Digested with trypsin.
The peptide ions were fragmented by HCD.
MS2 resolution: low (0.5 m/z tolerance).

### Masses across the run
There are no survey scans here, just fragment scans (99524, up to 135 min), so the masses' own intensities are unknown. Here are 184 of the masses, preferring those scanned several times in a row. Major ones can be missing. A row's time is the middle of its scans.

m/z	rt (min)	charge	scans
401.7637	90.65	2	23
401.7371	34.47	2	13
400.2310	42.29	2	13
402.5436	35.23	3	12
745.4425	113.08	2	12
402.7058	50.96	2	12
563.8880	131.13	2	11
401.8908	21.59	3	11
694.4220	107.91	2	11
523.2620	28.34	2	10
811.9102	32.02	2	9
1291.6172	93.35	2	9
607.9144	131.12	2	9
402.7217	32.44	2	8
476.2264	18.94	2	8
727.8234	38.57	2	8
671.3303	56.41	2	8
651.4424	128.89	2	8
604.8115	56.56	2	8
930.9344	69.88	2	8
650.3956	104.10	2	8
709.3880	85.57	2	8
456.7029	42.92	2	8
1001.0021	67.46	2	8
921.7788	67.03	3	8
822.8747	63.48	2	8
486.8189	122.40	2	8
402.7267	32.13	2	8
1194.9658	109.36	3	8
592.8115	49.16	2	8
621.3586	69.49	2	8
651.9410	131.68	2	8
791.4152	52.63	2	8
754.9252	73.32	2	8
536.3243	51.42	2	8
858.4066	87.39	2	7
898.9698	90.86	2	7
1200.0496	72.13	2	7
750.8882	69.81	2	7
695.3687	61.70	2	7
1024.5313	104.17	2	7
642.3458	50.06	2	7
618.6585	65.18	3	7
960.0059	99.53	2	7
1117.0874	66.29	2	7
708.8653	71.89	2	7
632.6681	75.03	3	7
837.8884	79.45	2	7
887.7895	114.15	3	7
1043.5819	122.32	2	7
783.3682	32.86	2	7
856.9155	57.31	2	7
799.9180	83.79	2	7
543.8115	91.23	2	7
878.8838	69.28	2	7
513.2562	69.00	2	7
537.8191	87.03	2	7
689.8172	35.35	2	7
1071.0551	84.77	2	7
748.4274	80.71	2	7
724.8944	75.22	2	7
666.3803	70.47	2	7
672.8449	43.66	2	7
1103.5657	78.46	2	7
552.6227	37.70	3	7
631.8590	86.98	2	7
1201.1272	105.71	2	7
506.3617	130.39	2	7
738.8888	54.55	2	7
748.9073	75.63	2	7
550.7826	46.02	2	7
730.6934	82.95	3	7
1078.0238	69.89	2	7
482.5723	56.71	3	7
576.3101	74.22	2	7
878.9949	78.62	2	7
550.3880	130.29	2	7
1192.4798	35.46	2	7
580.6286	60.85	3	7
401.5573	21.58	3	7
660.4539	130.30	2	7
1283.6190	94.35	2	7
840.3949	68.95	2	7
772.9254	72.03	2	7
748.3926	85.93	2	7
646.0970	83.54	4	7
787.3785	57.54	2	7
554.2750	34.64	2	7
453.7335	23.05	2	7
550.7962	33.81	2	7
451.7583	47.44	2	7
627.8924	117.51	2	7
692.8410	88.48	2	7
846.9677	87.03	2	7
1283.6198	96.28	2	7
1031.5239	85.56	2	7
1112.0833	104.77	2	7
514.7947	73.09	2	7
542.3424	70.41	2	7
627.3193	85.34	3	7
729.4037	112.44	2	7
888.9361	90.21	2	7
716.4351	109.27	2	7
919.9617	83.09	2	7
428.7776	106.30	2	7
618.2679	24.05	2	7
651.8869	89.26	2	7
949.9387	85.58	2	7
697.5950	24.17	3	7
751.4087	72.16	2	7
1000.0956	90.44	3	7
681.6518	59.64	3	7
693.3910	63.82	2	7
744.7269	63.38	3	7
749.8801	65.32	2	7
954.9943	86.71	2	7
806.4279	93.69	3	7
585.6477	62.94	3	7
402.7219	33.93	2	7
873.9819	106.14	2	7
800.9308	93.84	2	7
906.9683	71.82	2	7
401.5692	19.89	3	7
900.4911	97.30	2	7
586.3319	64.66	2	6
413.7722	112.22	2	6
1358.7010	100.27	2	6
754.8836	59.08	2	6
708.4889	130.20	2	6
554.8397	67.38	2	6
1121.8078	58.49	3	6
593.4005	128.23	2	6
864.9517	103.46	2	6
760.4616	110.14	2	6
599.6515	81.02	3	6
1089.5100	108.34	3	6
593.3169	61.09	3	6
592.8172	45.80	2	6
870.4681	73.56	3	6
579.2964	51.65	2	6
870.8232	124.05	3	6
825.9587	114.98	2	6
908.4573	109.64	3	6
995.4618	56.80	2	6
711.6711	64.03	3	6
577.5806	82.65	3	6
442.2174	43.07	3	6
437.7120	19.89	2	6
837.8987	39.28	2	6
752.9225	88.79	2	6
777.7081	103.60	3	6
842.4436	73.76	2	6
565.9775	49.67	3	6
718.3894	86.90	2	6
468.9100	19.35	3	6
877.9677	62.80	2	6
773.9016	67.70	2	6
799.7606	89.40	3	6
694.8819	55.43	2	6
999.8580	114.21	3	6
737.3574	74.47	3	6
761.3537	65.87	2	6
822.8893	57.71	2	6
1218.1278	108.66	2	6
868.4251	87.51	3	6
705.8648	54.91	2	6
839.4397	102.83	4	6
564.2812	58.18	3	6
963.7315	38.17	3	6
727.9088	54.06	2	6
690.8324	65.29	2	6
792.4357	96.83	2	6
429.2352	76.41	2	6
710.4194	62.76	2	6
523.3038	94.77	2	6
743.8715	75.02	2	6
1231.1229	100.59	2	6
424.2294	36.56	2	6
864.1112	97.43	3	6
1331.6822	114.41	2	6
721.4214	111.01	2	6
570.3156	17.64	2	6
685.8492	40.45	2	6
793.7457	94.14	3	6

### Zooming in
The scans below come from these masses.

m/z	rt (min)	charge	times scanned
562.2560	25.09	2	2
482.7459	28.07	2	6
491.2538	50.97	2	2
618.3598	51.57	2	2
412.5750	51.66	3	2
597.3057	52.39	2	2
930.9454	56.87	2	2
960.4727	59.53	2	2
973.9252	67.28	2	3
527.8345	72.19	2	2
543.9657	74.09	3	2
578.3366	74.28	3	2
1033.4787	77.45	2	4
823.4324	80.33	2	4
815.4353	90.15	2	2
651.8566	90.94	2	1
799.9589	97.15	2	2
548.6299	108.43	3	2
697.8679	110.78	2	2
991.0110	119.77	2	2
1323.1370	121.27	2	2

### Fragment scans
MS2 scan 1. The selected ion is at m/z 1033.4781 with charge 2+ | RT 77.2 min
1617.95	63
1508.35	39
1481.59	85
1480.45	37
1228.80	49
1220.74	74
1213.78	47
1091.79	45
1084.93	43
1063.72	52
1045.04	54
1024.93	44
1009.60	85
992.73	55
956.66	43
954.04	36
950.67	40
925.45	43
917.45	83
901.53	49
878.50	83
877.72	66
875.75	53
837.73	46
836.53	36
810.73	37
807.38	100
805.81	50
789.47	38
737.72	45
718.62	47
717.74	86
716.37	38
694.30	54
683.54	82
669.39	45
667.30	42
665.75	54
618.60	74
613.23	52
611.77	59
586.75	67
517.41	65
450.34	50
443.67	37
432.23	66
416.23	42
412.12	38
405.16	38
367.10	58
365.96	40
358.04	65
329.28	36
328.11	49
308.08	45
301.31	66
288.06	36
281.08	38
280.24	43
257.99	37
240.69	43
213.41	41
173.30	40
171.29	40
Sequence: AM[Oxidation]TGPEGADEVNAAAVDYLR - high, 90%
Annotation:
1617.95	63 "n/a"
1508.35	39 "n/a"
1481.59	85 "n/a"
1480.45	37 "n/a"
1228.80	49 "n/a"
1220.74	74 "y(11)"
1213.78	47 "n/a"
1091.79	45 "y(10)"
1084.93	43 "n/a"
1063.72	52 "n/a"
1045.04	54 "n/a"
1024.93	44 "prec-H2O(2+)"
1009.60	85 "n/a"
992.73	55 "y(9)"
956.66	43 "n/a"
954.04	36 "n/a"
950.67	40 "n/a"
925.45	43 "n/a"
917.45	83 "n/a"
901.53	49 "n/a"
878.50	83 "y(8)"
877.72	66 "n/a"
875.75	53 "n/a"
837.73	46 "n/a"
836.53	36 "n/a"
810.73	37 "n/a"
807.38	100 "y(7)"
805.81	50 "n/a"
789.47	38 "n/a"
737.72	45 "n/a"
718.62	47 "n/a"
717.74	86 "n/a"
716.37	38 "n/a"
694.30	54 "n/a"
683.54	82 "n/a"
669.39	45 "n/a"
667.30	42 "n/a"
665.75	54 "n/a"
618.60	74 "n/a"
613.23	52 "n/a"
611.77	59 "n/a"
586.75	67 "n/a"
517.41	65 "n/a"
450.34	50 "n/a"
443.67	37 "n/a"
432.23	66 "n/a"
416.23	42 "n/a"
412.12	38 "n/a"
405.16	38 "n/a"
367.10	58 "n/a"
365.96	40 "n/a"
358.04	65 "n/a"
329.28	36 "n/a"
328.11	49 "n/a"
308.08	45 "n/a"
301.31	66 "n/a"
288.06	36 "y(2)"
281.08	38 "n/a"
280.24	43 "n/a"
257.99	37 "n/a"
240.69	43 "n/a"
213.41	41 "n/a"
173.30	40 "n/a"
171.29	40 "n/a"

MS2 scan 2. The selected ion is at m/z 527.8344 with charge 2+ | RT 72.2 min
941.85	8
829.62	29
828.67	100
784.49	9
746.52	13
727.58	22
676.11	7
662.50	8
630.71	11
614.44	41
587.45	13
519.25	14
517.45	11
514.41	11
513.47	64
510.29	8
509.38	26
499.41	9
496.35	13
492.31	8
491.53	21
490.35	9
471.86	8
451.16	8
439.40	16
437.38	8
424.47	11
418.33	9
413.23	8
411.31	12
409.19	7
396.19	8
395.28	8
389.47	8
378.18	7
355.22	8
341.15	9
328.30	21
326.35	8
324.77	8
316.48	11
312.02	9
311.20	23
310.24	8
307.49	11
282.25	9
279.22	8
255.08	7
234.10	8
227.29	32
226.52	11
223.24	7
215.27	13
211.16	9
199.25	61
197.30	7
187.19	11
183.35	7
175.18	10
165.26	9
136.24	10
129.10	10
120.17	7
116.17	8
Sequence: LLTLTPAGIR - very high, 99%
Annotation:
941.85	8 "n/a"
829.62	29 "y(8)+i"
828.67	100 "y(8)"
784.49	9 "n/a"
746.52	13 "n/a"
727.58	22 "y(7)"
676.11	7 "n/a"
662.50	8 "n/a"
630.71	11 "n/a"
614.44	41 "y(6)"
587.45	13 "n/a"
519.25	14 "n/a"
517.45	11 "n/a"
514.41	11 "y(5)+i"
513.47	64 "y(5)"
510.29	8 "n/a"
509.38	26 "n/a"
499.41	9 "n/a"
496.35	13 "y(5)-NH3"
492.31	8 "n/a"
491.53	21 "n/a"
490.35	9 "n/a"
471.86	8 "n/a"
451.16	8 "n/a"
439.40	16 "n/a"
437.38	8 "n/a"
424.47	11 "n/a"
418.33	9 "n/a"
413.23	8 "n/a"
411.31	12 "n/a"
409.19	7 "n/a"
396.19	8 "n/a"
395.28	8 "n/a"
389.47	8 "n/a"
378.18	7 "n/a"
355.22	8 "n/a"
341.15	9 "n/a"
328.30	21 "b(3)"
326.35	8 "n/a"
324.77	8 "n/a"
316.48	11 "n/a"
312.02	9 "n/a"
311.20	23 "n/a"
310.24	8 "b(3)-H2O"
307.49	11 "n/a"
282.25	9 "n/a"
279.22	8 "n/a"
255.08	7 "n/a"
234.10	8 "n/a"
227.29	32 "b(2)"
226.52	11 "n/a"
223.24	7 "n/a"
215.27	13 "n/a"
211.16	9 "n/a"
199.25	61 "a(2)"
197.30	7 "n/a"
187.19	11 "n/a"
183.35	7 "n/a"
175.18	10 "y(1)"
165.26	9 "n/a"
136.24	10 "n/a"
129.10	10 "n/a"
120.17	7 "n/a"
116.17	8 "n/a"

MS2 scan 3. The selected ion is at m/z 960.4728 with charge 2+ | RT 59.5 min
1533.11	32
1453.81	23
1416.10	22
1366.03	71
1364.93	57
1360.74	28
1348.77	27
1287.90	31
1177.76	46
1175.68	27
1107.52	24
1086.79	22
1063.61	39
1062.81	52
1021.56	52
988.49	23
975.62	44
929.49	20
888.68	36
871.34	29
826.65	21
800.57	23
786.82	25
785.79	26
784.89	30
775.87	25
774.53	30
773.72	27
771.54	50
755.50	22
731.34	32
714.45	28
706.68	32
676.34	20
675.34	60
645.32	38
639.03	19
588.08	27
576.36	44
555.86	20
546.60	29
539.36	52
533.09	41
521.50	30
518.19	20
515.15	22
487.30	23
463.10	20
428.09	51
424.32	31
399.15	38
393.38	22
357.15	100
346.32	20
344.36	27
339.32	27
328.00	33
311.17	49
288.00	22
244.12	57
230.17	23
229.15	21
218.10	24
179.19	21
Sequence: IQSINPC[Carbamidomethyl]DTSEVVGTTAK - high, 90%
Annotation:
1533.11	32 "n/a"
1453.81	23 "n/a"
1416.10	22 "n/a"
1366.03	71 "n/a"
1364.93	57 "y(13)"
1360.74	28 "n/a"
1348.77	27 "n/a"
1287.90	31 "n/a"
1177.76	46 "n/a"
1175.68	27 "n/a"
1107.52	24 "y(11)"
1086.79	22 "n/a"
1063.61	39 "n/a"
1062.81	52 "n/a"
1021.56	52 "n/a"
988.49	23 "n/a"
975.62	44 "n/a"
929.49	20 "n/a"
888.68	36 "n/a"
871.34	29 "n/a"
826.65	21 "n/a"
800.57	23 "n/a"
786.82	25 "n/a"
785.79	26 "n/a"
784.89	30 "n/a"
775.87	25 "n/a"
774.53	30 "n/a"
773.72	27 "n/a"
771.54	50 "n/a"
755.50	22 "n/a"
731.34	32 "n/a"
714.45	28 "n/a"
706.68	32 "n/a"
676.34	20 "y(7)+i"
675.34	60 "y(7)"
645.32	38 "n/a"
639.03	19 "n/a"
588.08	27 "n/a"
576.36	44 "y(6)"
555.86	20 "n/a"
546.60	29 "n/a"
539.36	52 "b(5)-NH3"
533.09	41 "n/a"
521.50	30 "n/a"
518.19	20 "n/a"
515.15	22 "n/a"
487.30	23 "n/a"
463.10	20 "n/a"
428.09	51 "n/a"
424.32	31 "b(4)-H2O"
399.15	38 "n/a"
393.38	22 "n/a"
357.15	100 "n/a"
346.32	20 "n/a"
344.36	27 "n/a"
339.32	27 "n/a"
328.00	33 "n/a"
311.17	49 "b(3)-H2O"
288.00	22 "n/a"
244.12	57 "n/a"
230.17	23 "n/a"
229.15	21 "n/a"
218.10	24 "y(2)"
179.19	21 "n/a"

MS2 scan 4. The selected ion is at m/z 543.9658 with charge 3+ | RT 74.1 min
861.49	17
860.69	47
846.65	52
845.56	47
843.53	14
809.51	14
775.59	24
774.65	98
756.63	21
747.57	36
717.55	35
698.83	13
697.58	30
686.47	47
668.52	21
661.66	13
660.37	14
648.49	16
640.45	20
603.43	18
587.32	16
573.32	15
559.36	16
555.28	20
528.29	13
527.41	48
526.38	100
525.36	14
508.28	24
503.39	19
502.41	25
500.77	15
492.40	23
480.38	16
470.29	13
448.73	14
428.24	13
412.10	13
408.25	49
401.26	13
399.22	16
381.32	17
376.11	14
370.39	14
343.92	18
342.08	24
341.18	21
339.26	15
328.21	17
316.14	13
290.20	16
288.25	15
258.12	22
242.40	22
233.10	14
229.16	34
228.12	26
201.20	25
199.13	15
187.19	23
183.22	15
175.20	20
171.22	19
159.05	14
Sequence: SAVEEGIVAGGGTTLLR - very high, 99%
Annotation:
861.49	17 "n/a"
860.69	47 "n/a"
846.65	52 "n/a"
845.56	47 "y(9)"
843.53	14 "n/a"
809.51	14 "n/a"
775.59	24 "y(8)+i"
774.65	98 "y(8)"
756.63	21 "n/a"
747.57	36 "n/a"
717.55	35 "y(7)"
698.83	13 "n/a"
697.58	30 "n/a"
686.47	47 "b(7)"
668.52	21 "n/a"
661.66	13 "n/a"
660.37	14 "y(6)"
648.49	16 "n/a"
640.45	20 "n/a"
603.43	18 "y(5)"
587.32	16 "n/a"
573.32	15 "b(6)"
559.36	16 "n/a"
555.28	20 "b(6)-H2O"
528.29	13 "n/a"
527.41	48 "n/a"
526.38	100 "n/a"
525.36	14 "n/a"
508.28	24 "n/a"
503.39	19 "n/a"
502.41	25 "y(4)"
500.77	15 "n/a"
492.40	23 "n/a"
480.38	16 "n/a"
470.29	13 "n/a"
448.73	14 "n/a"
428.24	13 "n/a"
412.10	13 "n/a"
408.25	49 "n/a"
401.26	13 "y(3)"
399.22	16 "n/a"
381.32	17 "n/a"
376.11	14 "n/a"
370.39	14 "n/a"
343.92	18 "n/a"
342.08	24 "n/a"
341.18	21 "n/a"
339.26	15 "n/a"
328.21	17 "n/a"
316.14	13 "n/a"
290.20	16 "n/a"
288.25	15 "y(2)"
258.12	22 "n/a"
242.40	22 "n/a"
233.10	14 "n/a"
229.16	34 "n/a"
228.12	26 "n/a"
201.20	25 "n/a"
199.13	15 "n/a"
187.19	23 "n/a"
183.22	15 "n/a"
175.20	20 "y(1)"
171.22	19 "n/a"
159.05	14 "n/a"

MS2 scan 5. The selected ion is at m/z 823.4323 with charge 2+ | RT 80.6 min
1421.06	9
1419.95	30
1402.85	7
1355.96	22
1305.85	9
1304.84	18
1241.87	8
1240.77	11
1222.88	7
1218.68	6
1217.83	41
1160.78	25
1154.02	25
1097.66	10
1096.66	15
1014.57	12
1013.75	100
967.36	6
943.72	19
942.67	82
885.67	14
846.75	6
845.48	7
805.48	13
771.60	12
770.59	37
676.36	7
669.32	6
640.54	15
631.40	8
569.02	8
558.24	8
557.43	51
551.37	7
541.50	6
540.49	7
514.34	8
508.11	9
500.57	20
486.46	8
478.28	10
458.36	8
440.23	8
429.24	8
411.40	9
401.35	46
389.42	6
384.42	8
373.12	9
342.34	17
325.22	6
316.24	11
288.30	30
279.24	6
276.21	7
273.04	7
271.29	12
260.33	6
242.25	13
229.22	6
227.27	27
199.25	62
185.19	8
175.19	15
Sequence: LLDSGM[Oxidation]AGDNVGVLLR - very high, 99%
Annotation:
1421.06	9 "y(14)+i"
1419.95	30 "y(14)"
1402.85	7 "y(14)-NH3"
1355.96	22 "n/a"
1305.85	9 "y(13)+i"
1304.84	18 "y(13)"
1241.87	8 "n/a"
1240.77	11 "n/a"
1222.88	7 "n/a"
1218.68	6 "y(12)+i"
1217.83	41 "y(12)"
1160.78	25 "y(11)"
1154.02	25 "n/a"
1097.66	10 "n/a"
1096.66	15 "n/a"
1014.57	12 "y(10)+i"
1013.75	100 "y(10)"
967.36	6 "n/a"
943.72	19 "y(9)+i"
942.67	82 "y(9)"
885.67	14 "y(8)"
846.75	6 "n/a"
845.48	7 "n/a"
805.48	13 "n/a"
771.60	12 "y(7)+i"
770.59	37 "y(7)"
676.36	7 "a(7)"
669.32	6 "n/a"
640.54	15 "n/a"
631.40	8 "n/a"
569.02	8 "n/a"
558.24	8 "y(5)+i"
557.43	51 "y(5)"
551.37	7 "n/a"
541.50	6 "n/a"
540.49	7 "y(5)-NH3"
514.34	8 "n/a"
508.11	9 "n/a"
500.57	20 "y(4)"
486.46	8 "b(5)"
478.28	10 "n/a"
458.36	8 "a(5)"
440.23	8 "n/a"
429.24	8 "b(4)"
411.40	9 "b(4)-H2O"
401.35	46 "y(3)"
389.42	6 "n/a"
384.42	8 "y(3)-NH3"
373.12	9 "n/a"
342.34	17 "b(3)"
325.22	6 "n/a"
316.24	11 "n/a"
288.30	30 "y(2)"
279.24	6 "n/a"
276.21	7 "n/a"
273.04	7 "n/a"
271.29	12 "y(2)-NH3"
260.33	6 "n/a"
242.25	13 "n/a"
229.22	6 "n/a"
227.27	27 "b(2)"
199.25	62 "a(2)"
185.19	8 "n/a"
175.19	15 "y(1)"

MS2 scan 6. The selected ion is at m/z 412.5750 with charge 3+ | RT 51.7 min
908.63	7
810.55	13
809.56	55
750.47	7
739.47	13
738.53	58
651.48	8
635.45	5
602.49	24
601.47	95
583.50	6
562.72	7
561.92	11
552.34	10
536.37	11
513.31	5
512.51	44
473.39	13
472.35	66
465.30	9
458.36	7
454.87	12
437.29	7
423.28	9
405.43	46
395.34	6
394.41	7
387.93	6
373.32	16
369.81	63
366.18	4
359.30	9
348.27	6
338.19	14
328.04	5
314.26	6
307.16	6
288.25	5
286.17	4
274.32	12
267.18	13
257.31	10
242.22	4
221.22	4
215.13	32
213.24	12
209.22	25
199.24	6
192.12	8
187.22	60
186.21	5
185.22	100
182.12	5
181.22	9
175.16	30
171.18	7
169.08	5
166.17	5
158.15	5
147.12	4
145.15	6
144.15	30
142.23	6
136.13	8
Sequence: LVDVAHEVVVR - very high, 99%
Annotation:
908.63	7 "y(8)"
810.55	13 "y(7)+i"
809.56	55 "y(7)"
750.47	7 "n/a"
739.47	13 "y(6)+i"
738.53	58 "y(6)"
651.48	8 "n/a"
635.45	5 "b(6)"
602.49	24 "y(5)+i"
601.47	95 "y(5)"
583.50	6 "n/a"
562.72	7 "n/a"
561.92	11 "y(10)(2+)"
552.34	10 "n/a"
536.37	11 "n/a"
513.31	5 "n/a"
512.51	44 "y(9)(2+)"
473.39	13 "y(4)+i"
472.35	66 "y(4)"
465.30	9 "n/a"
458.36	7 "n/a"
454.87	12 "y(8)(2+)"
437.29	7 "n/a"
423.28	9 "b(8)-H2O(2+)"
405.43	46 "y(7)(2+)"
395.34	6 "n/a"
394.41	7 "n/a"
387.93	6 "n/a"
373.32	16 "y(3)"
369.81	63 "y(6)(2+)"
366.18	4 "n/a"
359.30	9 "n/a"
348.27	6 "n/a"
338.19	14 "n/a"
328.04	5 "n/a"
314.26	6 "n/a"
307.16	6 "n/a"
288.25	5 "n/a"
286.17	4 "n/a"
274.32	12 "y(2)"
267.18	13 "n/a"
257.31	10 "y(2)-NH3"
242.22	4 "n/a"
221.22	4 "n/a"
215.13	32 "n/a"
213.24	12 "b(2)"
209.22	25 "n/a"
199.24	6 "n/a"
192.12	8 "n/a"
187.22	60 "y(3)(2+)"
186.21	5 "n/a"
185.22	100 "a(2)"
182.12	5 "n/a"
181.22	9 "n/a"
175.16	30 "y(1)"
171.18	7 "n/a"
169.08	5 "n/a"
166.17	5 "n/a"
158.15	5 "y(1)-NH3"
147.12	4 "n/a"
145.15	6 "n/a"
144.15	30 "n/a"
142.23	6 "n/a"
136.13	8 "n/a"

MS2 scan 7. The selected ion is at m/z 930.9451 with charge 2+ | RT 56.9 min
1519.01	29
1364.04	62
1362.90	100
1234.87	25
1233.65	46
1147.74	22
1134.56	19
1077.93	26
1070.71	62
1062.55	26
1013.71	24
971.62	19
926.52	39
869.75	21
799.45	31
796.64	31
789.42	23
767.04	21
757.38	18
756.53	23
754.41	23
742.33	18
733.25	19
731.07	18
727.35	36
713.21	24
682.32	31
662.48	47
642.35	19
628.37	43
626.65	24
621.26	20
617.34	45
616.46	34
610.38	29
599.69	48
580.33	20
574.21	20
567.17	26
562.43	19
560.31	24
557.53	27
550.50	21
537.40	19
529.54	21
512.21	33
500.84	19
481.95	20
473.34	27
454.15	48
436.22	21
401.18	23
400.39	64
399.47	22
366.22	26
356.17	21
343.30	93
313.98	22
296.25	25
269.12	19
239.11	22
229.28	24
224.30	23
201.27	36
Sequence: DLNGVEYGSGINNGQPAR - very high, 99%
Annotation:
1519.01	29 "y(15) or b(15)"
1364.04	62 "y(13)+i"
1362.90	100 "y(13)"
1234.87	25 "n/a"
1233.65	46 "y(12)"
1147.74	22 "n/a"
1134.56	19 "n/a"
1077.93	26 "n/a"
1070.71	62 "y(11)"
1062.55	26 "n/a"
1013.71	24 "y(10)"
971.62	19 "n/a"
926.52	39 "y(9)"
869.75	21 "y(8)"
799.45	31 "n/a"
796.64	31 "n/a"
789.42	23 "n/a"
767.04	21 "n/a"
757.38	18 "n/a"
756.53	23 "y(7)"
754.41	23 "n/a"
742.33	18 "n/a"
733.25	19 "n/a"
731.07	18 "n/a"
727.35	36 "n/a"
713.21	24 "n/a"
682.32	31 "y(13)(2+)"
662.48	47 "n/a"
642.35	19 "y(6)"
628.37	43 "b(6)"
626.65	24 "n/a"
621.26	20 "n/a"
617.34	45 "y(12)(2+)"
616.46	34 "n/a"
610.38	29 "b(6)-H2O"
599.69	48 "n/a"
580.33	20 "n/a"
574.21	20 "n/a"
567.17	26 "n/a"
562.43	19 "n/a"
560.31	24 "n/a"
557.53	27 "n/a"
550.50	21 "n/a"
537.40	19 "n/a"
529.54	21 "n/a"
512.21	33 "n/a"
500.84	19 "n/a"
481.95	20 "n/a"
473.34	27 "n/a"
454.15	48 "n/a"
436.22	21 "n/a"
401.18	23 "n/a"
400.39	64 "b(4)"
399.47	22 "n/a"
366.22	26 "n/a"
356.17	21 "n/a"
343.30	93 "y(3) or b(3)"
313.98	22 "n/a"
296.25	25 "n/a"
269.12	19 "n/a"
239.11	22 "n/a"
229.28	24 "b(2)"
224.30	23 "n/a"
201.27	36 "a(2)"

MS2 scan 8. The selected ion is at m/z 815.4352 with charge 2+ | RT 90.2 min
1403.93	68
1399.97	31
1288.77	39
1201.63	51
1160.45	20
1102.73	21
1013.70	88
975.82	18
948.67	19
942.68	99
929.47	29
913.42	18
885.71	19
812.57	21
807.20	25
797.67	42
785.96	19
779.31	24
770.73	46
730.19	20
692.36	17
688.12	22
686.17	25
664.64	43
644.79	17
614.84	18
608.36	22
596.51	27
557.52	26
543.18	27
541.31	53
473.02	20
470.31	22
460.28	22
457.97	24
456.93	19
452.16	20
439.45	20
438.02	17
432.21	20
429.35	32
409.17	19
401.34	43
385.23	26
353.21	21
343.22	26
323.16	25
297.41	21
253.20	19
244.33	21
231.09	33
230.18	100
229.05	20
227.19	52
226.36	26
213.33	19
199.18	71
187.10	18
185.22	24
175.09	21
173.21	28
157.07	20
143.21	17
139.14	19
Compared with scan 5, the neutral mass is about 15.99 Da lighter. Recurring here: scan 5's b(4), y(1), y(3), y(5), y(7), y(8), y(9) and y(10). Shifted by that mass: scan 5's y(12) to 1201.63, y(13) to 1288.77, y(14) to 1403.93.
Sequence: LLDSGMAGDNVGVLLR - very high, 99%
Annotation:
1403.93	68 "y(14)"
1399.97	31 "n/a"
1288.77	39 "y(13)"
1201.63	51 "y(12)"
1160.45	20 "n/a"
1102.73	21 "n/a"
1013.70	88 "y(10)"
975.82	18 "n/a"
948.67	19 "n/a"
942.68	99 "y(9)"
929.47	29 "n/a"
913.42	18 "n/a"
885.71	19 "y(8)"
812.57	21 "n/a"
807.20	25 "n/a"
797.67	42 "n/a"
785.96	19 "n/a"
779.31	24 "n/a"
770.73	46 "y(7)"
730.19	20 "n/a"
692.36	17 "n/a"
688.12	22 "n/a"
686.17	25 "n/a"
664.64	43 "n/a"
644.79	17 "n/a"
614.84	18 "n/a"
608.36	22 "n/a"
596.51	27 "n/a"
557.52	26 "y(5)"
543.18	27 "n/a"
541.31	53 "n/a"
473.02	20 "n/a"
470.31	22 "n/a"
460.28	22 "n/a"
457.97	24 "n/a"
456.93	19 "n/a"
452.16	20 "n/a"
439.45	20 "n/a"
438.02	17 "n/a"
432.21	20 "n/a"
429.35	32 "b(4)"
409.17	19 "n/a"
401.34	43 "y(3)"
385.23	26 "n/a"
353.21	21 "n/a"
343.22	26 "n/a"
323.16	25 "n/a"
297.41	21 "n/a"
253.20	19 "n/a"
244.33	21 "n/a"
231.09	33 "n/a"
230.18	100 "n/a"
229.05	20 "n/a"
227.19	52 "b(2)"
226.36	26 "n/a"
213.33	19 "n/a"
199.18	71 "a(2)"
187.10	18 "n/a"
185.22	24 "n/a"
175.09	21 "y(1)"
173.21	28 "n/a"
157.07	20 "n/a"
143.21	17 "n/a"
139.14	19 "n/a"

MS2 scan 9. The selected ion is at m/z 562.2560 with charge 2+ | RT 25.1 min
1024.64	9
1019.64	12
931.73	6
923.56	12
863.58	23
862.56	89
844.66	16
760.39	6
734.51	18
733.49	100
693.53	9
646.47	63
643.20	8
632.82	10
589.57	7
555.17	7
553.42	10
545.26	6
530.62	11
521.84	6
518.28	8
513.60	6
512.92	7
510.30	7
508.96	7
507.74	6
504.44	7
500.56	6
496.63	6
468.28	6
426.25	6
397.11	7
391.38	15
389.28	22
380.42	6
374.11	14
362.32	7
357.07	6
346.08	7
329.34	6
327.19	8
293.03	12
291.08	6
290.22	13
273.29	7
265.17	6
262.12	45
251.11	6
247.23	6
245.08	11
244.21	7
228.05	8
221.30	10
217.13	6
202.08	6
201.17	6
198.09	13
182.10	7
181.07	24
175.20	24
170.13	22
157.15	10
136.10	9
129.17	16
Sequence: NM[Oxidation]ESGSIVDR - very high, 99%
Annotation:
1024.64	9 "n/a"
1019.64	12 "n/a"
931.73	6 "n/a"
923.56	12 "n/a"
863.58	23 "y(8)+i"
862.56	89 "y(8)"
844.66	16 "n/a"
760.39	6 "n/a"
734.51	18 "y(7)+i"
733.49	100 "y(7)"
693.53	9 "n/a"
646.47	63 "y(6)"
643.20	8 "n/a"
632.82	10 "n/a"
589.57	7 "n/a"
555.17	7 "n/a"
553.42	10 "prec-H2O(2+)"
545.26	6 "n/a"
530.62	11 "n/a"
521.84	6 "n/a"
518.28	8 "b(5)-NH3"
513.60	6 "n/a"
512.92	7 "n/a"
510.30	7 "n/a"
508.96	7 "n/a"
507.74	6 "n/a"
504.44	7 "n/a"
500.56	6 "n/a"
496.63	6 "n/a"
468.28	6 "n/a"
426.25	6 "n/a"
397.11	7 "n/a"
391.38	15 "b(3)"
389.28	22 "y(3)"
380.42	6 "n/a"
374.11	14 "b(3)-NH3"
362.32	7 "n/a"
357.07	6 "n/a"
346.08	7 "n/a"
329.34	6 "n/a"
327.19	8 "n/a"
293.03	12 "n/a"
291.08	6 "n/a"
290.22	13 "y(2)"
273.29	7 "y(2)-NH3"
265.17	6 "n/a"
262.12	45 "b(2)"
251.11	6 "n/a"
247.23	6 "n/a"
245.08	11 "b(2)-NH3"
244.21	7 "b(2)-H2O"
228.05	8 "n/a"
221.30	10 "n/a"
217.13	6 "n/a"
202.08	6 "n/a"
201.17	6 "n/a"
198.09	13 "n/a"
182.10	7 "n/a"
181.07	24 "n/a"
175.20	24 "y(1)"
170.13	22 "n/a"
157.15	10 "y(1)-H2O"
136.10	9 "n/a"
129.17	16 "n/a"

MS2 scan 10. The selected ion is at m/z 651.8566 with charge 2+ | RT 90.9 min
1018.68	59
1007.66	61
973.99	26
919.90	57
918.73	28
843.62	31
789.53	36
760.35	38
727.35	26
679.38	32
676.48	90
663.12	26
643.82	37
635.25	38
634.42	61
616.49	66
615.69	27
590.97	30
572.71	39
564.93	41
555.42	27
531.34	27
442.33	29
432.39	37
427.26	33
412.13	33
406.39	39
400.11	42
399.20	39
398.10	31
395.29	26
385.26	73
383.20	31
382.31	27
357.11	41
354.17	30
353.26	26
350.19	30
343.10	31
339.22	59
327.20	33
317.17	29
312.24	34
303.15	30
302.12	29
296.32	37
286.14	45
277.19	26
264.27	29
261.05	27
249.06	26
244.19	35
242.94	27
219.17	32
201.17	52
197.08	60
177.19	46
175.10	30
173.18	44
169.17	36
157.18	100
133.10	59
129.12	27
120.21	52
Sequence: GVEVELPLGSFR - high, 85% or none of these - very low, 15%
Annotation:
1018.68	59 "n/a"
1007.66	61 "n/a"
973.99	26 "n/a"
919.90	57 "n/a"
918.73	28 "y(8)"
843.62	31 "n/a"
789.53	36 "y(7)"
760.35	38 "n/a"
727.35	26 "n/a"
679.38	32 "n/a"
676.48	90 "y(6)"
663.12	26 "n/a"
643.82	37 "n/a"
635.25	38 "n/a"
634.42	61 "n/a"
616.49	66 "n/a"
615.69	27 "n/a"
590.97	30 "n/a"
572.71	39 "n/a"
564.93	41 "n/a"
555.42	27 "n/a"
531.34	27 "n/a"
442.33	29 "n/a"
432.39	37 "n/a"
427.26	33 "n/a"
412.13	33 "n/a"
406.39	39 "n/a"
400.11	42 "n/a"
399.20	39 "n/a"
398.10	31 "n/a"
395.29	26 "y(7)(2+)"
385.26	73 "b(4)"
383.20	31 "n/a"
382.31	27 "n/a"
357.11	41 "n/a"
354.17	30 "n/a"
353.26	26 "n/a"
350.19	30 "n/a"
343.10	31 "n/a"
339.22	59 "n/a"
327.20	33 "n/a"
317.17	29 "n/a"
312.24	34 "n/a"
303.15	30 "n/a"
302.12	29 "n/a"
296.32	37 "n/a"
286.14	45 "b(3)"
277.19	26 "n/a"
264.27	29 "n/a"
261.05	27 "n/a"
249.06	26 "n/a"
244.19	35 "n/a"
242.94	27 "n/a"
219.17	32 "n/a"
201.17	52 "n/a"
197.08	60 "n/a"
177.19	46 "n/a"
175.10	30 "y(1)"
173.18	44 "n/a"
169.17	36 "n/a"
157.18	100 "b(2)"
133.10	59 "n/a"
129.12	27 "a(2)"
120.21	52 "F immonium"

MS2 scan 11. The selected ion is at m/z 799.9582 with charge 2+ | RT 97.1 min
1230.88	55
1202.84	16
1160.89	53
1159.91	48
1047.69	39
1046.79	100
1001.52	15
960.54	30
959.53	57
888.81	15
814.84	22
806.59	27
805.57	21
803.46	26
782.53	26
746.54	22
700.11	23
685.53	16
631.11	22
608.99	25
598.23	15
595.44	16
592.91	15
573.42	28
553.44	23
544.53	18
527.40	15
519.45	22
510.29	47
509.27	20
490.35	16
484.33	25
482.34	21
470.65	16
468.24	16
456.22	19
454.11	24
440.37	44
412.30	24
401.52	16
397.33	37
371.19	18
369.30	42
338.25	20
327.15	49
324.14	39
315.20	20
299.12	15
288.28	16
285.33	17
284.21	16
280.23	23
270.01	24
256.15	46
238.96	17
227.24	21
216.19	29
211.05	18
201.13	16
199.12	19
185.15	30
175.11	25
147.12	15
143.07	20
Sequence: AALLAISGVTEGDLIR - very high, 99%
Annotation:
1230.88	55 "y(12)"
1202.84	16 "n/a"
1160.89	53 "n/a"
1159.91	48 "y(11)"
1047.69	39 "y(10)+i"
1046.79	100 "y(10)"
1001.52	15 "n/a"
960.54	30 "y(9)+i"
959.53	57 "y(9)"
888.81	15 "n/a"
814.84	22 "n/a"
806.59	27 "n/a"
805.57	21 "n/a"
803.46	26 "y(7)"
782.53	26 "n/a"
746.54	22 "n/a"
700.11	23 "n/a"
685.53	16 "n/a"
631.11	22 "n/a"
608.99	25 "n/a"
598.23	15 "n/a"
595.44	16 "n/a"
592.91	15 "n/a"
573.42	28 "y(5)"
553.44	23 "b(6)"
544.53	18 "n/a"
527.40	15 "n/a"
519.45	22 "n/a"
510.29	47 "n/a"
509.27	20 "n/a"
490.35	16 "n/a"
484.33	25 "n/a"
482.34	21 "n/a"
470.65	16 "n/a"
468.24	16 "n/a"
456.22	19 "n/a"
454.11	24 "n/a"
440.37	44 "b(5)"
412.30	24 "a(5)"
401.52	16 "y(3)"
397.33	37 "n/a"
371.19	18 "n/a"
369.30	42 "b(4)"
338.25	20 "n/a"
327.15	49 "n/a"
324.14	39 "n/a"
315.20	20 "n/a"
299.12	15 "n/a"
288.28	16 "y(2)"
285.33	17 "n/a"
284.21	16 "n/a"
280.23	23 "n/a"
270.01	24 "n/a"
256.15	46 "b(3)"
238.96	17 "n/a"
227.24	21 "n/a"
216.19	29 "n/a"
211.05	18 "n/a"
201.13	16 "n/a"
199.12	19 "n/a"
185.15	30 "n/a"
175.11	25 "y(1)"
147.12	15 "n/a"
143.07	20 "b(2)"

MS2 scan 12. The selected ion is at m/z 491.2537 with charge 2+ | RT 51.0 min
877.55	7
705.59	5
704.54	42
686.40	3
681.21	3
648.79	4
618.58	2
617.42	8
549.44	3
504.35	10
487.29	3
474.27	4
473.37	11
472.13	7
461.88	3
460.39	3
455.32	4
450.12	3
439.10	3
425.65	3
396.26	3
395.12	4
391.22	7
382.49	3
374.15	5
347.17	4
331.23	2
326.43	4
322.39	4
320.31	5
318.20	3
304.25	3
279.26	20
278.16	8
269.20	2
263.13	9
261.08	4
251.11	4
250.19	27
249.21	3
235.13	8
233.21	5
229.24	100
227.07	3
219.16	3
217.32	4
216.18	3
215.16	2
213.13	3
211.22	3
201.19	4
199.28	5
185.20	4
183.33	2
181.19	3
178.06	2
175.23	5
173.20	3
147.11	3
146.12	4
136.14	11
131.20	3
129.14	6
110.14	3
Sequence: NYSLLSER - very high, 99%
Annotation:
877.55	7 "n/a"
705.59	5 "y(6)+i"
704.54	42 "y(6)"
686.40	3 "y(6)-H2O"
681.21	3 "n/a"
648.79	4 "n/a"
618.58	2 "y(5)+i"
617.42	8 "y(5)"
549.44	3 "n/a"
504.35	10 "y(4)"
487.29	3 "y(4)-NH3"
474.27	4 "n/a"
473.37	11 "n/a"
472.13	7 "n/a"
461.88	3 "n/a"
460.39	3 "n/a"
455.32	4 "n/a"
450.12	3 "n/a"
439.10	3 "n/a"
425.65	3 "n/a"
396.26	3 "n/a"
395.12	4 "n/a"
391.22	7 "y(3)"
382.49	3 "n/a"
374.15	5 "n/a"
347.17	4 "b(3)-H2O"
331.23	2 "n/a"
326.43	4 "n/a"
322.39	4 "n/a"
320.31	5 "n/a"
318.20	3 "n/a"
304.25	3 "y(2)"
279.26	20 "n/a"
278.16	8 "b(2)"
269.20	2 "n/a"
263.13	9 "n/a"
261.08	4 "b(2)-NH3"
251.11	4 "n/a"
250.19	27 "a(2)"
249.21	3 "n/a"
235.13	8 "n/a"
233.21	5 "n/a"
229.24	100 "n/a"
227.07	3 "n/a"
219.16	3 "n/a"
217.32	4 "n/a"
216.18	3 "n/a"
215.16	2 "n/a"
213.13	3 "n/a"
211.22	3 "n/a"
201.19	4 "n/a"
199.28	5 "n/a"
185.20	4 "n/a"
183.33	2 "n/a"
181.19	3 "n/a"
178.06	2 "n/a"
175.23	5 "y(1)"
173.20	3 "n/a"
147.11	3 "n/a"
146.12	4 "n/a"
136.14	11 "Y immonium"
131.20	3 "n/a"
129.14	6 "n/a"
110.14	3 "n/a"

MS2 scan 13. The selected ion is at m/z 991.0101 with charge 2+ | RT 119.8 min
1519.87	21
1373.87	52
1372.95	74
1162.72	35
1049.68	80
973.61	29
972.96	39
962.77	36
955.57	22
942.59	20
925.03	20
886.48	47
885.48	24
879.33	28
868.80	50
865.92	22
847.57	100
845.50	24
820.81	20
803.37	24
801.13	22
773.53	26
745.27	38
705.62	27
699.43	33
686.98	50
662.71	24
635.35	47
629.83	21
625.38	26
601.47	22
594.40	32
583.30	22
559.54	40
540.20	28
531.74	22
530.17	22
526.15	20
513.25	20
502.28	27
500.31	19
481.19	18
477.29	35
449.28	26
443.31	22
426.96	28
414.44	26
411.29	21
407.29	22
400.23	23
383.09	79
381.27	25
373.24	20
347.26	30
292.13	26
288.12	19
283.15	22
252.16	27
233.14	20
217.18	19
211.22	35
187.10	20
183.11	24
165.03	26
Sequence: YSLPFPLLSDPDAEFLR picked at isotope +1 - very high, 99%
Annotation:
1519.87	21 "y(13)"
1373.87	52 "y(12)+i"
1372.95	74 "y(12)"
1162.72	35 "y(10)"
1049.68	80 "y(9)"
973.61	29 "n/a"
972.96	39 "n/a"
962.77	36 "y(8)"
955.57	22 "n/a"
942.59	20 "n/a"
925.03	20 "n/a"
886.48	47 "n/a"
885.48	24 "n/a"
879.33	28 "n/a"
868.80	50 "n/a"
865.92	22 "y(15)(2+)"
847.57	100 "y(7)"
845.50	24 "n/a"
820.81	20 "n/a"
803.37	24 "n/a"
801.13	22 "n/a"
773.53	26 "n/a"
745.27	38 "n/a"
705.62	27 "b(6)"
699.43	33 "n/a"
686.98	50 "y(12)(2+)"
662.71	24 "n/a"
635.35	47 "y(5)"
629.83	21 "n/a"
625.38	26 "n/a"
601.47	22 "n/a"
594.40	32 "n/a"
583.30	22 "n/a"
559.54	40 "n/a"
540.20	28 "n/a"
531.74	22 "n/a"
530.17	22 "n/a"
526.15	20 "n/a"
513.25	20 "n/a"
502.28	27 "n/a"
500.31	19 "n/a"
481.19	18 "n/a"
477.29	35 "n/a"
449.28	26 "n/a"
443.31	22 "b(4)-H2O"
426.96	28 "n/a"
414.44	26 "n/a"
411.29	21 "n/a"
407.29	22 "n/a"
400.23	23 "n/a"
383.09	79 "n/a"
381.27	25 "n/a"
373.24	20 "n/a"
347.26	30 "n/a"
292.13	26 "n/a"
288.12	19 "n/a"
283.15	22 "n/a"
252.16	27 "n/a"
233.14	20 "b(2)-H2O"
217.18	19 "n/a"
211.22	35 "n/a"
187.10	20 "n/a"
183.11	24 "n/a"
165.03	26 "n/a"

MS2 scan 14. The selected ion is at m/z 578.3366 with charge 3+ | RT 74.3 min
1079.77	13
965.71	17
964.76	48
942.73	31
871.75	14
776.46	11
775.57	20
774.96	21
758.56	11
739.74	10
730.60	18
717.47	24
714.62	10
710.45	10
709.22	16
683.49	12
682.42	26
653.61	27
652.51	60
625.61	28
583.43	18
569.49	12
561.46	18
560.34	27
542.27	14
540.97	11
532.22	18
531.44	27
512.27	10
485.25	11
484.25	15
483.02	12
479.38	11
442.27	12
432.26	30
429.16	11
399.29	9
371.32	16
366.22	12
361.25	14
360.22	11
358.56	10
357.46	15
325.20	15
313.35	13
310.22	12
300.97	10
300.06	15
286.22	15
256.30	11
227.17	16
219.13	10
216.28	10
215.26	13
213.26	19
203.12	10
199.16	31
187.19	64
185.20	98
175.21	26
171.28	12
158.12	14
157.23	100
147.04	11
Sequence: AIADLGIDPSKPAPVLR - very high, 99%
Annotation:
1079.77	13 "y(10)"
965.71	17 "y(9)+i"
964.76	48 "y(9)"
942.73	31 "n/a"
871.75	14 "n/a"
776.46	11 "n/a"
775.57	20 "n/a"
774.96	21 "y(15)(2+)"
758.56	11 "n/a"
739.74	10 "y(14)(2+)"
730.60	18 "n/a"
717.47	24 "n/a"
714.62	10 "b(15)-H2O(2+)"
710.45	10 "n/a"
709.22	16 "n/a"
683.49	12 "n/a"
682.42	26 "n/a"
653.61	27 "y(6)+i"
652.51	60 "y(6)"
625.61	28 "y(12)(2+) or b(13)(2+)"
583.43	18 "n/a"
569.49	12 "n/a"
561.46	18 "n/a"
560.34	27 "n/a"
542.27	14 "n/a"
540.97	11 "n/a"
532.22	18 "n/a"
531.44	27 "n/a"
512.27	10 "n/a"
485.25	11 "n/a"
484.25	15 "n/a"
483.02	12 "y(9)(2+)"
479.38	11 "n/a"
442.27	12 "n/a"
432.26	30 "n/a"
429.16	11 "n/a"
399.29	9 "n/a"
371.32	16 "b(4)"
366.22	12 "n/a"
361.25	14 "n/a"
360.22	11 "n/a"
358.56	10 "n/a"
357.46	15 "n/a"
325.20	15 "n/a"
313.35	13 "n/a"
310.22	12 "n/a"
300.97	10 "n/a"
300.06	15 "n/a"
286.22	15 "n/a"
256.30	11 "b(3)"
227.17	16 "n/a"
219.13	10 "n/a"
216.28	10 "n/a"
215.26	13 "n/a"
213.26	19 "n/a"
203.12	10 "n/a"
199.16	31 "n/a"
187.19	64 "n/a"
185.20	98 "b(2)"
175.21	26 "y(1)"
171.28	12 "n/a"
158.12	14 "n/a"
157.23	100 "a(2) or y(1)-H2O"
147.04	11 "n/a"

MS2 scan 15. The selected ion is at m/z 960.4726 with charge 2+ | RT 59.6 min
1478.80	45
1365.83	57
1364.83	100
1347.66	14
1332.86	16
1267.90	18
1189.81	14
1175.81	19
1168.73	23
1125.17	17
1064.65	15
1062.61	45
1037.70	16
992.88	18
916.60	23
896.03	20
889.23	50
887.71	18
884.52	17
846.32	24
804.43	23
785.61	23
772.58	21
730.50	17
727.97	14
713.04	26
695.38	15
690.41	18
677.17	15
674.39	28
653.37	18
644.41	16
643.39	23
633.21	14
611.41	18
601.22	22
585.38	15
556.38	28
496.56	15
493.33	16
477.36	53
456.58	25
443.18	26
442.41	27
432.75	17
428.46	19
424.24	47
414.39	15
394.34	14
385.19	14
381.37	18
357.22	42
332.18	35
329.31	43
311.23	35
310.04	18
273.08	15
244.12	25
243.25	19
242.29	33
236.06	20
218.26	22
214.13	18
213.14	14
Sequence: IQSINPC[Carbamidomethyl]DTSEVVGTTAK - very high, 99%
Annotation:
1478.80	45 "y(14)"
1365.83	57 "y(13)+i"
1364.83	100 "y(13)"
1347.66	14 "n/a"
1332.86	16 "n/a"
1267.90	18 "n/a"
1189.81	14 "n/a"
1175.81	19 "n/a"
1168.73	23 "n/a"
1125.17	17 "n/a"
1064.65	15 "n/a"
1062.61	45 "n/a"
1037.70	16 "n/a"
992.88	18 "n/a"
916.60	23 "n/a"
896.03	20 "n/a"
889.23	50 "n/a"
887.71	18 "n/a"
884.52	17 "n/a"
846.32	24 "n/a"
804.43	23 "y(8)"
785.61	23 "n/a"
772.58	21 "n/a"
730.50	17 "n/a"
727.97	14 "n/a"
713.04	26 "n/a"
695.38	15 "n/a"
690.41	18 "n/a"
677.17	15 "n/a"
674.39	28 "n/a"
653.37	18 "b(6)"
644.41	16 "n/a"
643.39	23 "n/a"
633.21	14 "n/a"
611.41	18 "n/a"
601.22	22 "n/a"
585.38	15 "n/a"
556.38	28 "b(5)"
496.56	15 "n/a"
493.33	16 "n/a"
477.36	53 "y(5)"
456.58	25 "n/a"
443.18	26 "n/a"
442.41	27 "b(4)"
432.75	17 "n/a"
428.46	19 "n/a"
424.24	47 "n/a"
414.39	15 "a(4)"
394.34	14 "n/a"
385.19	14 "n/a"
381.37	18 "n/a"
357.22	42 "n/a"
332.18	35 "n/a"
329.31	43 "b(3)"
311.23	35 "b(3)-H2O"
310.04	18 "n/a"
273.08	15 "n/a"
244.12	25 "n/a"
243.25	19 "n/a"
242.29	33 "b(2)"
236.06	20 "n/a"
218.26	22 "y(2)"
214.13	18 "n/a"
213.14	14 "n/a"

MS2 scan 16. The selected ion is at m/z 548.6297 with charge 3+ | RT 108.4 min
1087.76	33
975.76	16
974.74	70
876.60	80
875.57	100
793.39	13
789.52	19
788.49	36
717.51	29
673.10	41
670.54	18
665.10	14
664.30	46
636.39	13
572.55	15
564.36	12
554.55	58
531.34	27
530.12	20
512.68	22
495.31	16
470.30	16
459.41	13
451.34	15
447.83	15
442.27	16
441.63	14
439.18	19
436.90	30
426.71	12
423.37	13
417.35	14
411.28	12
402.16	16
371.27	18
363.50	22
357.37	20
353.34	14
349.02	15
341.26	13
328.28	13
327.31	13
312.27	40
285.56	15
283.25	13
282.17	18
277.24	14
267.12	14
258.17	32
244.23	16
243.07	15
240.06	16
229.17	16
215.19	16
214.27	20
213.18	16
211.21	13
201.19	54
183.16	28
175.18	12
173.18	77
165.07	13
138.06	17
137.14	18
Sequence: VTVEQLVSAYIEHR - very high, 99%
Annotation:
1087.76	33 "y(9)"
975.76	16 "y(8)+i"
974.74	70 "y(8)"
876.60	80 "n/a"
875.57	100 "y(7)"
793.39	13 "n/a"
789.52	19 "y(6)+i"
788.49	36 "y(6)"
717.51	29 "y(5)"
673.10	41 "y(11)(2+)"
670.54	18 "b(6)"
665.10	14 "n/a"
664.30	46 "n/a"
636.39	13 "n/a"
572.55	15 "n/a"
564.36	12 "n/a"
554.55	58 "y(4)"
531.34	27 "n/a"
530.12	20 "n/a"
512.68	22 "n/a"
495.31	16 "n/a"
470.30	16 "n/a"
459.41	13 "n/a"
451.34	15 "n/a"
447.83	15 "n/a"
442.27	16 "n/a"
441.63	14 "n/a"
439.18	19 "n/a"
436.90	30 "n/a"
426.71	12 "n/a"
423.37	13 "y(3)-H2O"
417.35	14 "n/a"
411.28	12 "n/a"
402.16	16 "n/a"
371.27	18 "n/a"
363.50	22 "n/a"
357.37	20 "n/a"
353.34	14 "n/a"
349.02	15 "n/a"
341.26	13 "n/a"
328.28	13 "n/a"
327.31	13 "n/a"
312.27	40 "y(2)"
285.56	15 "n/a"
283.25	13 "n/a"
282.17	18 "n/a"
277.24	14 "n/a"
267.12	14 "n/a"
258.17	32 "n/a"
244.23	16 "n/a"
243.07	15 "n/a"
240.06	16 "n/a"
229.17	16 "n/a"
215.19	16 "n/a"
214.27	20 "n/a"
213.18	16 "n/a"
211.21	13 "n/a"
201.19	54 "b(2)"
183.16	28 "n/a"
175.18	12 "y(1)"
173.18	77 "a(2)"
165.07	13 "n/a"
138.06	17 "n/a"
137.14	18 "n/a"

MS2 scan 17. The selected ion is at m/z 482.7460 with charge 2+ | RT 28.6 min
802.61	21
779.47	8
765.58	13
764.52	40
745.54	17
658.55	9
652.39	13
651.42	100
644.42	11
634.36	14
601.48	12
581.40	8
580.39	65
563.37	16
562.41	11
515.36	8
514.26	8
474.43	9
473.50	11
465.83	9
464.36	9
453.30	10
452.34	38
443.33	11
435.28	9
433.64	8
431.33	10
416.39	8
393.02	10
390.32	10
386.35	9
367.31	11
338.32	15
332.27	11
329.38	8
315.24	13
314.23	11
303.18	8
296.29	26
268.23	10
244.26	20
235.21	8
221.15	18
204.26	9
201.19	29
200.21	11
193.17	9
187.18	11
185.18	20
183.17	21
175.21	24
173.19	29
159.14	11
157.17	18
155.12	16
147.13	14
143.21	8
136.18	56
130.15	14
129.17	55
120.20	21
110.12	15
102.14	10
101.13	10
Sequence: EALAQNYR - very high, 99%
Annotation:
802.61	21 "n/a"
779.47	8 "n/a"
765.58	13 "y(6)+i"
764.52	40 "y(6)"
745.54	17 "n/a"
658.55	9 "n/a"
652.39	13 "y(5)+i"
651.42	100 "y(5)"
644.42	11 "n/a"
634.36	14 "y(5)-NH3"
601.48	12 "n/a"
581.40	8 "y(4)+i"
580.39	65 "y(4)"
563.37	16 "y(4)-NH3"
562.41	11 "n/a"
515.36	8 "n/a"
514.26	8 "n/a"
474.43	9 "n/a"
473.50	11 "n/a"
465.83	9 "n/a"
464.36	9 "n/a"
453.30	10 "y(3)+i"
452.34	38 "y(3)"
443.33	11 "n/a"
435.28	9 "y(3)-NH3"
433.64	8 "n/a"
431.33	10 "n/a"
416.39	8 "n/a"
393.02	10 "n/a"
390.32	10 "n/a"
386.35	9 "n/a"
367.31	11 "b(4)-H2O"
338.32	15 "y(2)"
332.27	11 "n/a"
329.38	8 "n/a"
315.24	13 "n/a"
314.23	11 "b(3)"
303.18	8 "n/a"
296.29	26 "b(3)-H2O"
268.23	10 "n/a"
244.26	20 "n/a"
235.21	8 "n/a"
221.15	18 "n/a"
204.26	9 "n/a"
201.19	29 "b(2)"
200.21	11 "n/a"
193.17	9 "n/a"
187.18	11 "n/a"
185.18	20 "n/a"
183.17	21 "b(2)-H2O"
175.21	24 "y(1)"
173.19	29 "a(2)"
159.14	11 "n/a"
157.17	18 "y(1)-H2O"
155.12	16 "n/a"
147.13	14 "n/a"
143.21	8 "n/a"
136.18	56 "Y immonium"
130.15	14 "n/a"
129.17	55 "n/a"
120.20	21 "n/a"
110.12	15 "n/a"
102.14	10 "n/a"
101.13	10 "n/a"

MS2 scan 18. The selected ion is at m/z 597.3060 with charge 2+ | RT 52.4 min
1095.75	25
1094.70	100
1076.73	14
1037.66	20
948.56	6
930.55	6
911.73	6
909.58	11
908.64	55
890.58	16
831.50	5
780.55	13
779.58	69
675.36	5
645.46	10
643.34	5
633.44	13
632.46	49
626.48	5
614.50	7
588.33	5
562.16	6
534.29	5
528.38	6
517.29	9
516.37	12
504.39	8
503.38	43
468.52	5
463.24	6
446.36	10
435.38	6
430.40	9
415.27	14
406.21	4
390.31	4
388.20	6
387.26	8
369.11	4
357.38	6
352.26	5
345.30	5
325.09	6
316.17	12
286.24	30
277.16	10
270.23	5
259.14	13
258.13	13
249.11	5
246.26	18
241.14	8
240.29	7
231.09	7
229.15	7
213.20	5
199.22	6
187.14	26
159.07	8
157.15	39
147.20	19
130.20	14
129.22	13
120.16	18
Sequence: VGEEFEGTVVK - very high, 99%
Annotation:
1095.75	25 "y(10)+i"
1094.70	100 "y(10)"
1076.73	14 "n/a"
1037.66	20 "y(9)"
948.56	6 "b(9)"
930.55	6 "b(9)-H2O"
911.73	6 "n/a"
909.58	11 "y(8)+i"
908.64	55 "y(8)"
890.58	16 "y(8)-H2O"
831.50	5 "b(8)-H2O"
780.55	13 "y(7)+i"
779.58	69 "y(7)"
675.36	5 "n/a"
645.46	10 "n/a"
643.34	5 "n/a"
633.44	13 "y(6)+i"
632.46	49 "y(6)"
626.48	5 "n/a"
614.50	7 "y(6)-H2O"
588.33	5 "n/a"
562.16	6 "n/a"
534.29	5 "n/a"
528.38	6 "n/a"
517.29	9 "n/a"
516.37	12 "n/a"
504.39	8 "y(5)+i"
503.38	43 "y(5)"
468.52	5 "n/a"
463.24	6 "n/a"
446.36	10 "y(4)"
435.38	6 "n/a"
430.40	9 "n/a"
415.27	14 "b(4)"
406.21	4 "n/a"
390.31	4 "y(7)(2+)"
388.20	6 "n/a"
387.26	8 "a(4)"
369.11	4 "n/a"
357.38	6 "n/a"
352.26	5 "n/a"
345.30	5 "y(3)"
325.09	6 "n/a"
316.17	12 "n/a"
286.24	30 "b(3)"
277.16	10 "n/a"
270.23	5 "n/a"
259.14	13 "n/a"
258.13	13 "a(3)"
249.11	5 "n/a"
246.26	18 "y(2)"
241.14	8 "n/a"
240.29	7 "n/a"
231.09	7 "n/a"
229.15	7 "y(2)-NH3"
213.20	5 "n/a"
199.22	6 "n/a"
187.14	26 "n/a"
159.07	8 "n/a"
157.15	39 "b(2)"
147.20	19 "y(1)"
130.20	14 "y(1)-NH3"
129.22	13 "a(2) or y(1)-H2O"
120.16	18 "F immonium"

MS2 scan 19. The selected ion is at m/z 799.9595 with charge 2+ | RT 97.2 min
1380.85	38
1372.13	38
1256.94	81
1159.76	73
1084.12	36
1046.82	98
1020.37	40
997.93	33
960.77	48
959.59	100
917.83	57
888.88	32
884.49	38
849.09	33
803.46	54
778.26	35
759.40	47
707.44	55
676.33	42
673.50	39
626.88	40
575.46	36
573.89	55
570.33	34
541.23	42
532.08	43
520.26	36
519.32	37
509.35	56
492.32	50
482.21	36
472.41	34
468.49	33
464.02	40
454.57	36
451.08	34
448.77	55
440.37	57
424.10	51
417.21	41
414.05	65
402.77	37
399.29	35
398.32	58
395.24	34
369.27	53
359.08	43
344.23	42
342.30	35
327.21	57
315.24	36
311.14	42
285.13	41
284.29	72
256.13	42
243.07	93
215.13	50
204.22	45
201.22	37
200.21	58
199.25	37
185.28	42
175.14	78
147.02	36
Same precursor as scan 11 and at about the same time. Recurring here: that scan's b(3), b(4), b(5), y(1), y(7), y(9) and y(11).
Sequence: AALLAISGVTEGDLIR - high, 90%
Annotation:
1380.85	38 "n/a"
1372.13	38 "n/a"
1256.94	81 "n/a"
1159.76	73 "y(11)"
1084.12	36 "n/a"
1046.82	98 "n/a"
1020.37	40 "n/a"
997.93	33 "n/a"
960.77	48 "y(9)+i"
959.59	100 "y(9)"
917.83	57 "n/a"
888.88	32 "n/a"
884.49	38 "n/a"
849.09	33 "n/a"
803.46	54 "y(7)"
778.26	35 "n/a"
759.40	47 "n/a"
707.44	55 "n/a"
676.33	42 "n/a"
673.50	39 "n/a"
626.88	40 "n/a"
575.46	36 "n/a"
573.89	55 "n/a"
570.33	34 "n/a"
541.23	42 "n/a"
532.08	43 "n/a"
520.26	36 "n/a"
519.32	37 "n/a"
509.35	56 "n/a"
492.32	50 "n/a"
482.21	36 "n/a"
472.41	34 "n/a"
468.49	33 "n/a"
464.02	40 "n/a"
454.57	36 "n/a"
451.08	34 "n/a"
448.77	55 "n/a"
440.37	57 "b(5)"
424.10	51 "n/a"
417.21	41 "n/a"
414.05	65 "n/a"
402.77	37 "n/a"
399.29	35 "n/a"
398.32	58 "n/a"
395.24	34 "n/a"
369.27	53 "b(4)"
359.08	43 "n/a"
344.23	42 "n/a"
342.30	35 "n/a"
327.21	57 "n/a"
315.24	36 "n/a"
311.14	42 "n/a"
285.13	41 "n/a"
284.29	72 "n/a"
256.13	42 "b(3)"
243.07	93 "n/a"
215.13	50 "n/a"
204.22	45 "n/a"
201.22	37 "n/a"
200.21	58 "n/a"
199.25	37 "n/a"
185.28	42 "n/a"
175.14	78 "y(1)"
147.02	36 "n/a"

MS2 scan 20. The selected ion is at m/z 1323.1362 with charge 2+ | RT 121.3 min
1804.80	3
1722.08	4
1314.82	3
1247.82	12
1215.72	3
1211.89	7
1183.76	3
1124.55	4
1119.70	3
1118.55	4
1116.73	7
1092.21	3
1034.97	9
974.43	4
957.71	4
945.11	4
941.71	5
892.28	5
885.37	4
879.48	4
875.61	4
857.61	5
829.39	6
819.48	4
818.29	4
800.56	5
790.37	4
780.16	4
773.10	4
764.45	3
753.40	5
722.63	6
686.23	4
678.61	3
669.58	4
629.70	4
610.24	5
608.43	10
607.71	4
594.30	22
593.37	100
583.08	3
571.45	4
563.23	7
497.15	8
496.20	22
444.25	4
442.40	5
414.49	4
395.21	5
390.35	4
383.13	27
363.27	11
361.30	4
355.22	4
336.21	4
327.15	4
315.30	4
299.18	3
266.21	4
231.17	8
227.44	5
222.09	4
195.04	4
Sequence: unidentified

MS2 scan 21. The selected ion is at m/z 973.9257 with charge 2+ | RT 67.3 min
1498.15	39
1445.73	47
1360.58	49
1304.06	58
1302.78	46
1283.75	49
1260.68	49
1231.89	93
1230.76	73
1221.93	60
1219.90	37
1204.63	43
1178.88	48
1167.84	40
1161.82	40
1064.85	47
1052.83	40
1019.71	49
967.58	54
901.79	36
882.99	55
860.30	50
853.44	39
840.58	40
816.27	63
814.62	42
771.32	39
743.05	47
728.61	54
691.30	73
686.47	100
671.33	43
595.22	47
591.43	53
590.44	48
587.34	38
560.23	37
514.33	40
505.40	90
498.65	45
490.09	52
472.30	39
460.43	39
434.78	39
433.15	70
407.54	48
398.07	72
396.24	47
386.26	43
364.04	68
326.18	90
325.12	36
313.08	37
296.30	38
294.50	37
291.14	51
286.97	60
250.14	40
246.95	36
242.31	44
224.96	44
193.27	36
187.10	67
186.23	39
Sequence: unassigned

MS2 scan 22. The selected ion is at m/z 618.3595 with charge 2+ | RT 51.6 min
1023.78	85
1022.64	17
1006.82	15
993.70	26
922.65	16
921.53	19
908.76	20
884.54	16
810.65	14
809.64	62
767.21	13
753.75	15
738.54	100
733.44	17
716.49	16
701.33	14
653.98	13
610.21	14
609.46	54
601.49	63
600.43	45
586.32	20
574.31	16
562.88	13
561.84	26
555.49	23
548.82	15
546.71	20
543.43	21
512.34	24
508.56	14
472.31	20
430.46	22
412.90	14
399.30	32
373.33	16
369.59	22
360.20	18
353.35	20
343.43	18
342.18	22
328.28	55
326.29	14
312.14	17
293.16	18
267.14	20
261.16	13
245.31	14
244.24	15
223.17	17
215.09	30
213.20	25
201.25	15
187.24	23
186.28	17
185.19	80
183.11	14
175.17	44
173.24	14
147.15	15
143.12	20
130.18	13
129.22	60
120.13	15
Same neutral mass as scan 6, at another charge and at about the same time. Recurring here: scan 6's y(1), y(3), y(4), y(5), y(6), y(7), y(8) and y(9)(2+).
Sequence: LVDVAHEVVVR - very high, 99%
Annotation:
1023.78	85 "y(9)"
1022.64	17 "n/a"
1006.82	15 "n/a"
993.70	26 "n/a"
922.65	16 "n/a"
921.53	19 "n/a"
908.76	20 "y(8)"
884.54	16 "n/a"
810.65	14 "y(7)+i"
809.64	62 "y(7)"
767.21	13 "n/a"
753.75	15 "n/a"
738.54	100 "y(6)"
733.44	17 "n/a"
716.49	16 "n/a"
701.33	14 "n/a"
653.98	13 "n/a"
610.21	14 "n/a"
609.46	54 "prec-H2O(2+)"
601.49	63 "y(5)"
600.43	45 "n/a"
586.32	20 "n/a"
574.31	16 "n/a"
562.88	13 "n/a"
561.84	26 "n/a"
555.49	23 "n/a"
548.82	15 "n/a"
546.71	20 "n/a"
543.43	21 "n/a"
512.34	24 "y(9)(2+)"
508.56	14 "n/a"
472.31	20 "y(4)"
430.46	22 "n/a"
412.90	14 "n/a"
399.30	32 "a(4)"
373.33	16 "y(3)"
369.59	22 "n/a"
360.20	18 "n/a"
353.35	20 "n/a"
343.43	18 "n/a"
342.18	22 "n/a"
328.28	55 "b(3)"
326.29	14 "n/a"
312.14	17 "n/a"
293.16	18 "n/a"
267.14	20 "n/a"
261.16	13 "n/a"
245.31	14 "n/a"
244.24	15 "n/a"
223.17	17 "n/a"
215.09	30 "n/a"
213.20	25 "b(2)"
201.25	15 "n/a"
187.24	23 "n/a"
186.28	17 "n/a"
185.19	80 "a(2)"
183.11	14 "n/a"
175.17	44 "y(1)"
173.24	14 "n/a"
147.15	15 "n/a"
143.12	20 "n/a"
130.18	13 "n/a"
129.22	60 "n/a"
120.13	15 "n/a"

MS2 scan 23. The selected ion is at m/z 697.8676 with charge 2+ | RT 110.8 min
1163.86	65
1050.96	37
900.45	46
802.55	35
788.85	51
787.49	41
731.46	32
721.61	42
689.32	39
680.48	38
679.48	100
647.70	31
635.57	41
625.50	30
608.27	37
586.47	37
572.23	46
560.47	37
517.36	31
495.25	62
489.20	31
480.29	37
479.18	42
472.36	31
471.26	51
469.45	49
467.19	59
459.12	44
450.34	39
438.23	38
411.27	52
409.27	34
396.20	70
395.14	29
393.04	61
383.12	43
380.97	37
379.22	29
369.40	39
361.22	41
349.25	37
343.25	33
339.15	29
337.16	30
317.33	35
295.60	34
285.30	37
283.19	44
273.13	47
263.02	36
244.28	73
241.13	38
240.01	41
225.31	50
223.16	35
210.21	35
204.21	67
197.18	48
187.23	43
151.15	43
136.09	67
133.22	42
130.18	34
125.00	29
Sequence: no peptide assigned

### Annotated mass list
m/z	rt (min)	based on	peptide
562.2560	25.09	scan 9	NM[Oxidation]ESGSIVDR
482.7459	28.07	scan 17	EALAQNYR
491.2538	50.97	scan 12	NYSLLSER
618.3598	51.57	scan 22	LVDVAHEVVVR
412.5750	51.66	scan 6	LVDVAHEVVVR
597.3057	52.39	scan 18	VGEEFEGTVVK
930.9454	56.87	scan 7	DLNGVEYGSGINNGQPAR
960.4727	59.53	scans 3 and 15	IQSINPC[Carbamidomethyl]DTSEVVGTTAK
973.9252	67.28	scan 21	unknown
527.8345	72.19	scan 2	LLTLTPAGIR
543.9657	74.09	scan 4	SAVEEGIVAGGGTTLLR
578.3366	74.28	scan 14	AIADLGIDPSKPAPVLR
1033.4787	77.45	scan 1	AM[Oxidation]TGPEGADEVNAAAVDYLR
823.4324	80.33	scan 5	LLDSGM[Oxidation]AGDNVGVLLR
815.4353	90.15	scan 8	LLDSGMAGDNVGVLLR
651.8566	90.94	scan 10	GVEVELPLGSFR
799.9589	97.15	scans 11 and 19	AALLAISGVTEGDLIR
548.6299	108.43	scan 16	VTVEQLVSAYIEHR
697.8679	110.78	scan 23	unknown
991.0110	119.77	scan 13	YSLPFPLLSDPDAEFLR picked at isotope +1
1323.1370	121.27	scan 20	unknown